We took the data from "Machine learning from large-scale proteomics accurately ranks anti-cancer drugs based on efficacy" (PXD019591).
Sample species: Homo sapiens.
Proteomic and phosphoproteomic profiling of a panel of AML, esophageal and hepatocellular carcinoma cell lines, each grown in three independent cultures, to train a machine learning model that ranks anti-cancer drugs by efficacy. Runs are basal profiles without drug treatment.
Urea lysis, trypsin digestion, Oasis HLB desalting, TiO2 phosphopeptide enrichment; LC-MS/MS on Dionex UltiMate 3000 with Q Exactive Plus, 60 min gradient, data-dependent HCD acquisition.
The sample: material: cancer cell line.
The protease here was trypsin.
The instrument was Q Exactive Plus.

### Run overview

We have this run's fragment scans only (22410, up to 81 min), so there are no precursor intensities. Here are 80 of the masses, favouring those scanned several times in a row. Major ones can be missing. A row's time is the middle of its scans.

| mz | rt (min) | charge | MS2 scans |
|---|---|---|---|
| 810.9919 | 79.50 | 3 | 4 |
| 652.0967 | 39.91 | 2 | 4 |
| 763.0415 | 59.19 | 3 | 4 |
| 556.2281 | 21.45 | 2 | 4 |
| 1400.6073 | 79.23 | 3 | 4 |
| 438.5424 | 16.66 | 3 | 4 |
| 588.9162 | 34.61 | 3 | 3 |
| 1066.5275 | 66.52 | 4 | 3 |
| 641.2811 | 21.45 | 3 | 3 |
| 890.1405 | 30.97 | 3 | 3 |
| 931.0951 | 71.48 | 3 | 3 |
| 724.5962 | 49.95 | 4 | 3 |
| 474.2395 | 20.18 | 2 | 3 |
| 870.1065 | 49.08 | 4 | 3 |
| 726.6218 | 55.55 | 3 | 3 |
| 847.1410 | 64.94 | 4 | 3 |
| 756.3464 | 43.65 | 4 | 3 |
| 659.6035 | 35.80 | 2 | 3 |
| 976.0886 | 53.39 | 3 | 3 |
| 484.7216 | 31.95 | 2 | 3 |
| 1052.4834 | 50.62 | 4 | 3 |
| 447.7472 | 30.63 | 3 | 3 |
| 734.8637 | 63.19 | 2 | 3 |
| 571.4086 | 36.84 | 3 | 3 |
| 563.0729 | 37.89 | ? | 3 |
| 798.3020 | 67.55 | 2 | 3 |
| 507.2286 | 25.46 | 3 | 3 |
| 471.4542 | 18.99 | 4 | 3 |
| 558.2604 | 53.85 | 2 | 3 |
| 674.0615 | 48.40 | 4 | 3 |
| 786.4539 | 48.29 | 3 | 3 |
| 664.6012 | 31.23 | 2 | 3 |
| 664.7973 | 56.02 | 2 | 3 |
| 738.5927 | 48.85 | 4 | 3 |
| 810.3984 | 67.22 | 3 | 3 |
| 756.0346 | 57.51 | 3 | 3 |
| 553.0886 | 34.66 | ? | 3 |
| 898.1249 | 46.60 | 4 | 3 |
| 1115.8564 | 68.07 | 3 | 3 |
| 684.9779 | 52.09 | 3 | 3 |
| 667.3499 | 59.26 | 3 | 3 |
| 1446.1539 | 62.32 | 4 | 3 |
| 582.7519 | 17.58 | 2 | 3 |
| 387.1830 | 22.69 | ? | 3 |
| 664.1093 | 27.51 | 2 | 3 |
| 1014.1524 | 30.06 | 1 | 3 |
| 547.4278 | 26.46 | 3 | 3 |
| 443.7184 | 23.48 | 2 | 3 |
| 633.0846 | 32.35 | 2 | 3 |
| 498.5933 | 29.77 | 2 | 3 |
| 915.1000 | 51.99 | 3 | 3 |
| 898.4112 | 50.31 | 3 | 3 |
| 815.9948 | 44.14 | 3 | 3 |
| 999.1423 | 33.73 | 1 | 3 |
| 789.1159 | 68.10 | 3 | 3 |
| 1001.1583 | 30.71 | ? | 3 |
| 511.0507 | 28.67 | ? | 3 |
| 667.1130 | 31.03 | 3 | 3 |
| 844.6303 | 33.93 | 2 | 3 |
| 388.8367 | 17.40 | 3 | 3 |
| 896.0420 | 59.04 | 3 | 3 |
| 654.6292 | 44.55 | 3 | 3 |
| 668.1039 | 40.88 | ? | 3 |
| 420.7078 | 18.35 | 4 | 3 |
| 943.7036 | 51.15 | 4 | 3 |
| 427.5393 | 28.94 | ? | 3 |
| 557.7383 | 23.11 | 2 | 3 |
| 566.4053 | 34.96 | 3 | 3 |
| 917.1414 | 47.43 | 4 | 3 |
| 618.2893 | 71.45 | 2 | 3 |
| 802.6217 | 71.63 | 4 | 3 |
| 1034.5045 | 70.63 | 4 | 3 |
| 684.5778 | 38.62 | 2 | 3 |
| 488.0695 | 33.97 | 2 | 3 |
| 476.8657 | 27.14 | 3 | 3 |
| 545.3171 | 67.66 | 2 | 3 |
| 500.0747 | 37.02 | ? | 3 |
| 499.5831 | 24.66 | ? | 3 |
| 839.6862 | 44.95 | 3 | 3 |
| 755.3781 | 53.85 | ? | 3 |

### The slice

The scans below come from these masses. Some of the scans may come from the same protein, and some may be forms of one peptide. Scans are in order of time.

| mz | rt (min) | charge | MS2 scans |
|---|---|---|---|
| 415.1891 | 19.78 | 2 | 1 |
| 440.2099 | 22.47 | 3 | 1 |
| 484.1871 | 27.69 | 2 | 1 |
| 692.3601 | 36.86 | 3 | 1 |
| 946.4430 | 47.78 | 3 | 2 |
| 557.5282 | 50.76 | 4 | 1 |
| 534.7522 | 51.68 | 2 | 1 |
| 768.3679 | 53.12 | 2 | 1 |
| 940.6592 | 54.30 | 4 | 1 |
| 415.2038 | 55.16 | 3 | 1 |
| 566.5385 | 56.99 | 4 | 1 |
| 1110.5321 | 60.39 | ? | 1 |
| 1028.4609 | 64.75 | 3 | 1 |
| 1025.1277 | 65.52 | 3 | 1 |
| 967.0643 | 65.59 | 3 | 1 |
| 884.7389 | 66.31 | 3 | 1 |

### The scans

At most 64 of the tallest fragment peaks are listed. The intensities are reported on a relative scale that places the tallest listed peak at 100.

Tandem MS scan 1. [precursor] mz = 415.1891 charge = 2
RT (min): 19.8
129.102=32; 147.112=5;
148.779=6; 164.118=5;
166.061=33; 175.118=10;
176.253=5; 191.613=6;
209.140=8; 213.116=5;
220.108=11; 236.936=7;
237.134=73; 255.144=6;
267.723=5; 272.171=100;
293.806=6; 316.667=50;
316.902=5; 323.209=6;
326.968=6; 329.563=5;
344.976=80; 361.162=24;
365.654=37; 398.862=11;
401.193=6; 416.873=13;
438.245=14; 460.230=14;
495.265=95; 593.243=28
Shortlist:
  VHGPS(ph)PR, probability 0.99
Fragment ions: 175.118 (y1) | 209.140 (a2) | 237.134 (b2) | 255.144 (y2-NH3) | 272.171 (y2) | 316.667 (y6-H3PO4++) | 365.654 (y6++) | 438.245 (y4-H3PO4) | 460.230 (b5-H3PO4) | 495.265 (y5-H3PO4) | 593.243 (y5)

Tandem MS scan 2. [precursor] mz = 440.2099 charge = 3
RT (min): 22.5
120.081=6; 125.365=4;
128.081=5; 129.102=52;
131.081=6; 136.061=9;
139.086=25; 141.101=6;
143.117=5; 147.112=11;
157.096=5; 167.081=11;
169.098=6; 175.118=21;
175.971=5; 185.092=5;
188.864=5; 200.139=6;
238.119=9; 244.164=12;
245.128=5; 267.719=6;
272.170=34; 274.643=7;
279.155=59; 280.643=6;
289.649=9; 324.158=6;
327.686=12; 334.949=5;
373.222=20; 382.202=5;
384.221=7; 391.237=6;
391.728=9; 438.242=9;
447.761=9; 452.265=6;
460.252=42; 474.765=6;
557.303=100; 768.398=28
Shortlist:
  SPAKS(ph)PNPSTPR, probability 0.75
  S(ph)PAKSPNPSTPR, probability 0.20
Fragment ions (first sequence): 141.101 (int. PA-CO) | 157.096 (a2) | 167.081 (b2-H2O) | 169.098 (int. PA) | 175.118 (y1) | 185.092 (b2) | 200.139 (int. AK) | 238.119 (b3-H2O) | 272.170 (y2) | 279.155 (y5++) | 373.222 (y3) | 384.221 (b4) | 460.252 (y4) | 557.303 (y5) | 768.398 (y7)

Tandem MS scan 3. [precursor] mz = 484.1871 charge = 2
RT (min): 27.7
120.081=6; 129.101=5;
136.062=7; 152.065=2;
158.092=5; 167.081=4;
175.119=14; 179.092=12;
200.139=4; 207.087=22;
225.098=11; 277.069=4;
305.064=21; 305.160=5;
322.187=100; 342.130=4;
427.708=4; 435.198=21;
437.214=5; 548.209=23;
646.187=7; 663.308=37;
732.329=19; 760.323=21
Shortlist:
  HS(ph)PEDFR, probability 0.99
Fragment ions: 120.081 (F immonium) | 158.092 (y1-NH3) | 175.119 (y1) | 207.087 (b2-H3PO4) | 277.069 (a2) | 305.064 (b2) | 305.160 (y2-NH3) | 322.187 (y2) | 342.130 (int. PED) | 435.198 (prec-H3PO4++) | 437.214 (y3) | 548.209 (b5-H3PO4) | 646.187 (b5) | 663.308 (y5) | 732.329 (y6-H3PO4)

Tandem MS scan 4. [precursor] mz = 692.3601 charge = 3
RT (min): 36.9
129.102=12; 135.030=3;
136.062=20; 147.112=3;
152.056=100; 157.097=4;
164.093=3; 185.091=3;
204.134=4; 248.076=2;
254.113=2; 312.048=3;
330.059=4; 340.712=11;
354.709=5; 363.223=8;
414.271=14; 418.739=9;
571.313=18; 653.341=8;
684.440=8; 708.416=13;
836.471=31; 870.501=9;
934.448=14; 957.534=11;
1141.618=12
Shortlist:
  GAQRLS(ph)LQPSSGEAAKPLGK, probability 0.90
Fragment ions: 129.102 (y1-H2O) | 147.112 (y1) | 157.097 (int. PS-CO) | 185.091 (int. PS) | 204.134 (y2) | 354.709 (b7-H3PO4++) | 414.271 (y4) | 418.739 (b8-H3PO4++) | 571.313 (y12++) | 684.440 (y7) | 708.416 (b7-H3PO4) | 836.471 (b8-H3PO4) | 870.501 (y9) | 934.448 (b8) | 957.534 (y10) | 1141.618 (y12)

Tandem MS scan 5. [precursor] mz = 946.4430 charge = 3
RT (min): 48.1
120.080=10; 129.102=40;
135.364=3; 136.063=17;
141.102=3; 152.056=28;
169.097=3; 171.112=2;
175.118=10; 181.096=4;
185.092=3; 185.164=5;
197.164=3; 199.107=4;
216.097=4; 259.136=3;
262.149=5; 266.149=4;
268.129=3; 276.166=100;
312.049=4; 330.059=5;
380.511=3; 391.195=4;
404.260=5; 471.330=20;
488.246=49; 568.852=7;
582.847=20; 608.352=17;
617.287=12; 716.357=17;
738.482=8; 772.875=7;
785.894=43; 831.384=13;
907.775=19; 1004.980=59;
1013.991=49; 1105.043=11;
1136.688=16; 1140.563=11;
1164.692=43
Shortlist:
  KLGPGRPLPTFPTSEC(cam)TS(ph)DVEPDTR, probability 0.50
  KLGPGRPLPTFPTS(ph)EC(cam)TSDVEPDTR, probability 0.15
  KLGPGRPLPTFPTSEC(cam)T(ph)SDVEPDTR, probability 0.15
  other, probability 0.20
Fragment ions (first sequence): 120.080 (F immonium) | 141.102 (b3-H2O++) | 171.112 (int. LG) | 175.118 (y1) | 181.096 (int. PT-H2O) | 199.107 (int. PT) | 259.136 (y2-NH3) | 276.166 (y2) | 391.195 (y3) | 488.246 (y4) | 582.847 (b11++) | 617.287 (y5) | 716.357 (y6) | 831.384 (y7) | 1136.688 (a11) | 1164.692 (b11)

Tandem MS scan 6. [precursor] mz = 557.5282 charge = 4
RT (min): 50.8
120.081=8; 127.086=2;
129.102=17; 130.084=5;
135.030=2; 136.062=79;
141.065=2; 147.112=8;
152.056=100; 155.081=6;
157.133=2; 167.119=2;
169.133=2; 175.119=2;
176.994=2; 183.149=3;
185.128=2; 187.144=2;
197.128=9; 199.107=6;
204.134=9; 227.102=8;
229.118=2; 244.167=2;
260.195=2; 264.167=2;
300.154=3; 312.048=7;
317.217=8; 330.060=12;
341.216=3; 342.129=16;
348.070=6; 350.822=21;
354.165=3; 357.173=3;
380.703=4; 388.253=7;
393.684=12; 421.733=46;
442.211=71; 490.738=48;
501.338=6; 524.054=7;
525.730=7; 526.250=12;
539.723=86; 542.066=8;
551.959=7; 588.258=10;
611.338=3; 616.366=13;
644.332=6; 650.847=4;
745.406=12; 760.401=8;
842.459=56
Shortlist:
  KGPRT(ph)PS(ph)PPPPIPEDIALGK, probability 0.99
Fragment ions: 127.086 (int. GP-CO) | 129.102 (y1-H2O) | 130.084 (y1-NH3) | 147.112 (y1) | 155.081 (int. GP) | 157.133 (int. IA-CO) | 185.128 (int. IA) | 199.107 (int. PE-CO) | 204.134 (y2) | 227.102 (int. PE) | 229.118 (int. DI) | 300.154 (int. DIA) | 317.217 (y3) | 342.129 (int. PED) | 388.253 (y4) | 393.684 (b7-H3PO4++) | 421.733 (y8++) | 442.211 (b8-H3PO4++) | 490.738 (b9-H3PO4++) | 501.338 (y5) | 526.250 (int. PEDIA) | 539.723 (b9++) | 588.258 (b10++) | 616.366 (y6) | 644.332 (b12-H3PO4++) | 745.406 (y7) | 842.459 (y8)

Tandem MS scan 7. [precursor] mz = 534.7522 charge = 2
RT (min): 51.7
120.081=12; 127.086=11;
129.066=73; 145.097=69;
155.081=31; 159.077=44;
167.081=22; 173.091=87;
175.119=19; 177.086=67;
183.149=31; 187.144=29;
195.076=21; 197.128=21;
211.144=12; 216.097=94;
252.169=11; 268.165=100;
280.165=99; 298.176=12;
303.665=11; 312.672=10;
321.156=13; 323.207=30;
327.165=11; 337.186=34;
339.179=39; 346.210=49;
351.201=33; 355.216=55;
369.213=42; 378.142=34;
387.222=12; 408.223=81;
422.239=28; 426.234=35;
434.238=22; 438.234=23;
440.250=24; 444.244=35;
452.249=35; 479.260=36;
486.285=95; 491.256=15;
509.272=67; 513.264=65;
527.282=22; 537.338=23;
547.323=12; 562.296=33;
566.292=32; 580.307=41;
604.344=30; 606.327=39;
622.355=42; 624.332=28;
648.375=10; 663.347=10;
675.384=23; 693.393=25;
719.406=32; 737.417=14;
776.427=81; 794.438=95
Shortlist:
  ATLTAS(ph)PLGAS, probability 0.85
  ATLT(ph)ASPLGAS, probability 0.10
Fragment ions (first sequence): 145.097 (a2) | 155.081 (b2-H2O) | 159.077 (y2-H2O) | 173.091 (b2) | 177.086 (y2) | 216.097 (y3-H2O) | 268.165 (b3-H2O) | 369.213 (b4-H2O) | 378.142 (int. S(ph)PL) | 387.222 (b4) | 426.234 (y5-H2O) | 440.250 (b5-H2O) | 444.244 (y5) | 513.264 (y6-H3PO4) | 527.282 (b6-H3PO4) | 624.332 (b7-H3PO4) | 737.417 (b8-H3PO4) | 794.438 (b9-H3PO4)

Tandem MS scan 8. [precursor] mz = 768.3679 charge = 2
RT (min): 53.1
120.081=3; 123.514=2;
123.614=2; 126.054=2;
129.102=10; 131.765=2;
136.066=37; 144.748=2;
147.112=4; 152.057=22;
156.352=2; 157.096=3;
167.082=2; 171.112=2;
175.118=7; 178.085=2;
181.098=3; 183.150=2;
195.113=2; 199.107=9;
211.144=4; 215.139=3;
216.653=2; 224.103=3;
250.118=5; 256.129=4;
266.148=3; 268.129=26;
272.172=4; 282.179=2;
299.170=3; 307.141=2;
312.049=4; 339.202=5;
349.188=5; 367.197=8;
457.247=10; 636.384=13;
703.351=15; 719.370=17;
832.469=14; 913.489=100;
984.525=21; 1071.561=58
Shortlist:
  TPS(ph)VSAPLALSC(cam)PR, probability 0.85
  T(ph)PSVSAPLALSC(cam)PR, probability 0.15
Fragment ions (first sequence): 171.112 (a2) | 175.118 (y1) | 181.098 (b2-H2O) | 183.150 (int. PL-CO) | 199.107 (b2) | 211.144 (int. PL) | 256.129 (int. SAP) | 268.129 (b3-H3PO4) | 272.172 (y2) | 282.179 (int. APL) | 367.197 (b4-H3PO4) | 457.247 (y8++) | 703.351 (y6) | 719.370 (prec-H3PO4++) | 913.489 (y8) | 984.525 (y9) | 1071.561 (y10)

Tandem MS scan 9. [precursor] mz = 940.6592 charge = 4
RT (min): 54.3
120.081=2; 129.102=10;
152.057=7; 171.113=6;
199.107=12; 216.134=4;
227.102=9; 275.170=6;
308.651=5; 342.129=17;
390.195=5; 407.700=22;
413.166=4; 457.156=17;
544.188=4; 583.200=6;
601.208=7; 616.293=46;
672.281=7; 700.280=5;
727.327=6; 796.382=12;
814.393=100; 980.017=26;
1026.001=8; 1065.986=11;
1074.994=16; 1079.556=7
Shortlist:
  SKPS(ph)S(ph)PVVSEKEFNLDDNIPEDDSGVPTPEDAGK, probability 0.25
  SKPSS(ph)PVVS(ph)EKEFNLDDNIPEDDSGVPTPEDAGK, probability 0.20
  SKPS(ph)SPVVS(ph)EKEFNLDDNIPEDDSGVPTPEDAGK, probability 0.05
  S(ph)KPSS(ph)PVVSEKEFNLDDNIPEDDSGVPTPEDAGK, probability 0.05
  other, probability 0.45
Fragment ions (first sequence): 120.081 (F immonium) | 129.102 (y1-H2O) | 199.107 (b2-NH3) | 216.134 (b2) | 227.102 (int. PE) | 275.170 (y3) | 308.651 (y6++) | 342.129 (int. PED) | 390.195 (y4) | 407.700 (y8++) | 413.166 (int. PEDA) | 457.156 (int. PEDD) | 544.188 (int. PEDDS) | 601.208 (int. PEDDSG) | 616.293 (y6) | 796.382 (y8-H2O) | 814.393 (y8) | 1074.994 (b19-H3PO4++)

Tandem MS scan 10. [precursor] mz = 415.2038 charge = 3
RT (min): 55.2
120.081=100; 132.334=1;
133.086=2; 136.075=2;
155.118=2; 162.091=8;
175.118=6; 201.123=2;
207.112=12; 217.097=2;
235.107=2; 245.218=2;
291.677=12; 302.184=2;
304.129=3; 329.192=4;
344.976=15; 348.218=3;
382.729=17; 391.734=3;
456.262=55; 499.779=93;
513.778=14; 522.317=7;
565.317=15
Shortlist:
  FSFS(ph)LPRPGR, probability 0.99
Fragment ions: 120.081 (F immonium) | 175.118 (y1) | 207.112 (a2) | 217.097 (b2-H2O) | 235.107 (b2) | 291.677 (y5++) | 329.192 (y3) | 348.218 (y6++) | 382.729 (y7-H3PO4++) | 456.262 (y8-H3PO4++) | 499.779 (y9-H3PO4++) | 565.317 (y5-NH3)

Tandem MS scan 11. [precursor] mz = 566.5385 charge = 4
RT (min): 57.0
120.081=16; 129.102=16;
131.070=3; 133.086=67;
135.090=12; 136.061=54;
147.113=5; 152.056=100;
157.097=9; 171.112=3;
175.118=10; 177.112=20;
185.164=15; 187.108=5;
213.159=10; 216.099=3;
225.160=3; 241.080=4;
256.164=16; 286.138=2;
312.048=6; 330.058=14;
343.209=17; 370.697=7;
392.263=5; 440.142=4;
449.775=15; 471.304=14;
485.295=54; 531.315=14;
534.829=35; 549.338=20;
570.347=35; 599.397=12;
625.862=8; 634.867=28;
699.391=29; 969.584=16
Shortlist:
  VLNTGS(ph)DVEEAVADALKKPAR, probability 0.65
  VLNT(ph)GSDVEEAVADALKKPAR, probability 0.35
Fragment ions (first sequence): 171.112 (int. AV) | 175.118 (y1) | 185.164 (a2) | 213.159 (b2) | 216.099 (int. NT) | 286.138 (int. VAD) | 343.209 (y3) | 392.263 (y7++) | 449.775 (y8++) | 471.304 (y4) | 485.295 (y9++) | 534.829 (y10++) | 570.347 (y11++) | 599.397 (y5) | 625.862 (y12-H2O++) | 634.867 (y12++) | 699.391 (y13++) | 969.584 (y9)

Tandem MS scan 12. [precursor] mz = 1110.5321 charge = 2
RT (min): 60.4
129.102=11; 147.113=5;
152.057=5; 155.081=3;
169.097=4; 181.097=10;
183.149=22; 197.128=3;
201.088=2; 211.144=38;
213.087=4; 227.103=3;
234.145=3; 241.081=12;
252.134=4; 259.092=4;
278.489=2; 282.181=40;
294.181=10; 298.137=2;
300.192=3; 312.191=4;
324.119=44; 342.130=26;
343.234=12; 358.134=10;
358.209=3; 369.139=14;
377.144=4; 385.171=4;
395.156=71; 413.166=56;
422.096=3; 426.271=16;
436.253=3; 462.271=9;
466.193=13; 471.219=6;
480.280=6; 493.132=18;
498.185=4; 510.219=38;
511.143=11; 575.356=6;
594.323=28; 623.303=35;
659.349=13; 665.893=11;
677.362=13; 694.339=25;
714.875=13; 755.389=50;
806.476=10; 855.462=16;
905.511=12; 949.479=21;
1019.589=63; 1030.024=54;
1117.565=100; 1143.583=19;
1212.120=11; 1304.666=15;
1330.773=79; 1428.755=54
Shortlist:
  (ac)-S(ph)ETAPLAPTIPAPAEKT(ph)PVK, probability 0.80
  (ac)-SET(ph)APLAPTIPAPAEKT(ph)PVK, probability 0.20
Fragment ions (first sequence): 129.102 (y1-H2O) | 147.113 (y1) | 169.097 (int. AP) | 183.149 (int. PL-CO) | 197.128 (int. PV) | 201.088 (int. AE) | 211.144 (int. PL) | 241.081 (b2-H3PO4) | 282.181 (int. APL) | 294.181 (int. PTI-H2O) | 298.137 (int. PAE) | 312.191 (int. PTI) | 342.130 (b3-H3PO4) | 343.234 (y3) | 413.166 (b4-H3PO4) | 422.096 (b3-H2O) | 426.271 (y4-H3PO4) | 480.280 (int. PLAPT) | 493.132 (b4-H2O) | 510.219 (b5-H3PO4) | 511.143 (b4) | 594.323 (int. PAPAEK) | 623.303 (b6-H3PO4) | 665.893 (y13-H3PO4++) | 694.339 (b7-H3PO4) | 714.875 (y13++) | 806.476 (y16-H3PO4++) | 855.462 (y16++) | 949.479 (y8) | 1019.589 (y10-H3PO4) | 1117.565 (y10) | 1330.773 (y13-H3PO4) | 1428.755 (y13)

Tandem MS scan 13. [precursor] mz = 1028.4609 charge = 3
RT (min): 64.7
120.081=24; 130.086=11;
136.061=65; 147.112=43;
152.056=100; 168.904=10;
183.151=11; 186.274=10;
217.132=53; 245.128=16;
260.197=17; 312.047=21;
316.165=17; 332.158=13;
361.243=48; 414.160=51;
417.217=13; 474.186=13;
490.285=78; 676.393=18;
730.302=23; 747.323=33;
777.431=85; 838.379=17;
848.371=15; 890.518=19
Shortlist:
  QSTDPFATSSTDPFSAANNS(ph)SITSVETLK, probability 0.40
  QSTDPFATSSTDPFSAANNSS(ph)ITSVETLK, probability 0.30
  QSTDPFATSSTDPFS(ph)AANNSSITSVETLK, probability 0.05
  other, probability 0.25
Fragment ions (first sequence): 120.081 (F immonium) | 130.086 (y1-NH3) | 147.112 (y1) | 217.132 (int. PF-CO) | 245.128 (int. PF) | 260.197 (y2) | 316.165 (int. PFA) | 332.158 (int. PFS) | 361.243 (y3) | 414.160 (b4-H2O) | 490.285 (y4) | 676.393 (y6) | 730.302 (b7-NH3) | 747.323 (b7) | 777.431 (y7) | 848.371 (b8) | 890.518 (y8)

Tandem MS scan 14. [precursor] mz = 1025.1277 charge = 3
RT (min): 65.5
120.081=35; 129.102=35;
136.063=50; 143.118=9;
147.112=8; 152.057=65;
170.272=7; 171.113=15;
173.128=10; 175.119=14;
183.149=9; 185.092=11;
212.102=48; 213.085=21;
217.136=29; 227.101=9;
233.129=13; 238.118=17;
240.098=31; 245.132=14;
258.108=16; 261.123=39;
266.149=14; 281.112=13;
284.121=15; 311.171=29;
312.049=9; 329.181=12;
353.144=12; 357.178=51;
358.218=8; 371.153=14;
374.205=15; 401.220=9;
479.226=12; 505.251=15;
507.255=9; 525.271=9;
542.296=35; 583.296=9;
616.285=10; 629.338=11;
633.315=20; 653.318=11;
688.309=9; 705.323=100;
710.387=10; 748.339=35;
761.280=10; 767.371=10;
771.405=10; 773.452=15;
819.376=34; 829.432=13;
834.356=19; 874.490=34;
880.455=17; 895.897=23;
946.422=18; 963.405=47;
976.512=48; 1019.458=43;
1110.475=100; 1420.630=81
Shortlist:
  S(ph)TSVPAPYISVTPDASPNVFEEPESNMK, probability 0.30
  STS(ph)VPAPYISVTPDASPNVFEEPESNMK, probability 0.30
  STSVPAPYIS(ph)VTPDASPNVFEEPESNMK, probability 0.10
  STSVPAPY(ph)ISVTPDASPNVFEEPESNMK, probability 0.10
  other, probability 0.20
Fragment ions (first sequence): 120.081 (F immonium) | 129.102 (y1-H2O) | 147.112 (y1) | 185.092 (int. SP) | 212.102 (int. PN) | 213.085 (int. PD) | 227.101 (int. EP) | 258.108 (b3-H3PO4) | 261.123 (y2-NH3) | 266.149 (int. PAP) | 284.121 (int. PDA) | 311.171 (int. PNV) | 357.178 (b4-H3PO4) | 371.153 (int. PDAS) | 374.205 (int. PYI) | 479.226 (y4) | 525.271 (b6-H3PO4) | 542.296 (int. PAPYI) | 705.323 (y6) | 834.356 (y7) | 895.897 (y16++) | 946.422 (y17++) | 963.405 (y8) | 1019.458 (prec-NH3+++) | 1110.475 (y9) | 1420.630 (y12)

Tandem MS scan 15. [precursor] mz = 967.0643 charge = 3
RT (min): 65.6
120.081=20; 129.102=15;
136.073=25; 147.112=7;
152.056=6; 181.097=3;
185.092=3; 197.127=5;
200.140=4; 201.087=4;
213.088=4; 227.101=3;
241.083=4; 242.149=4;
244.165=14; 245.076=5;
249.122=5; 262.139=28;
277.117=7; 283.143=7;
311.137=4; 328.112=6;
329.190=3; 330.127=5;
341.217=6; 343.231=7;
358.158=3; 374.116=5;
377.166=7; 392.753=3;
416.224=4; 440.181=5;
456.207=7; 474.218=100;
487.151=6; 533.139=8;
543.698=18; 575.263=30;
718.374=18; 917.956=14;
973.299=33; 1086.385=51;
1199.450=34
Shortlist:
  (ac)-GEHS(ph)PDNNIIYFEAEEDELTPDDK, probability 0.90
Fragment ions: 120.081 (F immonium) | 129.102 (y1-H2O) | 136.073 (Y immonium) | 147.112 (y1) | 185.092 (int. PD-CO) | 201.087 (a2) | 213.088 (int. PD) | 245.076 (int. ED) | 249.122 (int. FE-CO) | 262.139 (y2) | 277.117 (int. FE) | 283.143 (int. YF-CO) | 311.137 (int. YF) | 328.112 (int. PDD) | 330.127 (int. EAE) | 341.217 (int. NII) | 358.158 (int. DEL) | 374.116 (int. EED) | 377.166 (y3) | 440.181 (int. YFE) | 456.207 (y4-H2O) | 474.218 (y4) | 487.151 (b8++) | 533.139 (b4) | 543.698 (b9++) | 575.263 (y5) | 973.299 (b8) | 1086.385 (b9) | 1199.450 (b10)

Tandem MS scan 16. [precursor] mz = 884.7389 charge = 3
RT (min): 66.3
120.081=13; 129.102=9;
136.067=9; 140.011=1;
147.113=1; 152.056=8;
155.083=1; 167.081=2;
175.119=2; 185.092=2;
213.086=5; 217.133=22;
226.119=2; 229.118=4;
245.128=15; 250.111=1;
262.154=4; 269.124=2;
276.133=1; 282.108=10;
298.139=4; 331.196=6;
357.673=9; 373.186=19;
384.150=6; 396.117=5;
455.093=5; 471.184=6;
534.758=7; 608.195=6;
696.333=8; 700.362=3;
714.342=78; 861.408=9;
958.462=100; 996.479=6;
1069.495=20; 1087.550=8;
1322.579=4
Shortlist:
  LDS(ph)PDPFKLNDPFQPFPGNDSPK, probability 0.90
Fragment ions: 120.081 (F immonium) | 129.102 (y1-H2O) | 147.113 (y1) | 155.083 (int. PG) | 167.081 (int. SP-H2O) | 185.092 (int. SP) | 213.086 (int. PD) | 217.133 (int. PF-CO) | 226.119 (int. QP) | 229.118 (b2) | 245.128 (int. PF) | 269.124 (int. PGN) | 276.133 (int. FQ) | 298.139 (b3-H3PO4) | 331.196 (y3) | 357.673 (y7++) | 373.186 (int. PFQ) | 384.150 (int. PGND) | 396.117 (b3) | 471.184 (int. PGNDS) | 534.758 (y10-H2O++) | 608.195 (b5) | 696.333 (y7-H2O) | 714.342 (y7) | 861.408 (y8) | 958.462 (y9) | 1069.495 (y10-NH3)

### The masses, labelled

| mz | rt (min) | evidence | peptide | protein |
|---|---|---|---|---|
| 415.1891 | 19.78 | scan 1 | VHGPS(ph)PR | ZC3H13 |
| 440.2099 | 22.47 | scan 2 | SPAKS(ph)PNPSTPR (site uncertain) | RSL1D1 |
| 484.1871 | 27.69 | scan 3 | HS(ph)PEDFR | RBM12B |
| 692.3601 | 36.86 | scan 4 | GAQRLS(ph)LQPSSGEAAKPLGK | IL16 |
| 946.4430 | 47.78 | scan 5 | KLGPGRPLPTFPTSEC(cam)TS(ph)DVEPDTR (site uncertain) | DDX54 |
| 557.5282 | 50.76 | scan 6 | KGPRT(ph)PS(ph)PPPPIPEDIALGK | ZC3H13 |
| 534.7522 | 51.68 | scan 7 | ATLTAS(ph)PLGAS (site uncertain) | CHAF1A |
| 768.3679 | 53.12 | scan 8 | TPS(ph)VSAPLALSC(cam)PR (site uncertain) | LIMD1 |
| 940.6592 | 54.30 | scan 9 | SKPS(ph)S(ph)PVVSEKEFNLDDNIPEDDSGVPTPEDAGK (only a guess) | SASH3, if the peptide is right |
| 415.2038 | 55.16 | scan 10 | FSFS(ph)LPRPGR | RASGRP2 |
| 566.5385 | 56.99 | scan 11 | VLNTGS(ph)DVEEAVADALKKPAR (site uncertain) | CLASP2 |
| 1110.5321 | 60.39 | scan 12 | (ac)-S(ph)ETAPLAPTIPAPAEKT(ph)PVK (site uncertain) | H1-3 |
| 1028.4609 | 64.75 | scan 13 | QSTDPFATSSTDPFSAANNS(ph)SITSVETLK (only a guess) | EPS15, if the peptide is right |
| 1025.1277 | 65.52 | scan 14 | S(ph)TSVPAPYISVTPDASPNVFEEPESNMK (only a guess) | MYCBP2, if the peptide is right |
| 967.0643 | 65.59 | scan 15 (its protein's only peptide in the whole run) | (ac)-GEHS(ph)PDNNIIYFEAEEDELTPDDK | MTF1 (rests on one peptide) |
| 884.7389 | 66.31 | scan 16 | LDS(ph)PDPFKLNDPFQPFPGNDSPK | EPS15 |

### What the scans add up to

- Scans 1 and 6: 2 peptides of Zinc finger CCCH domain-containing protein 13 (ZC3H13, Q5T200). These scans cover residues 60-66 and 259-278 of its 1668 residues.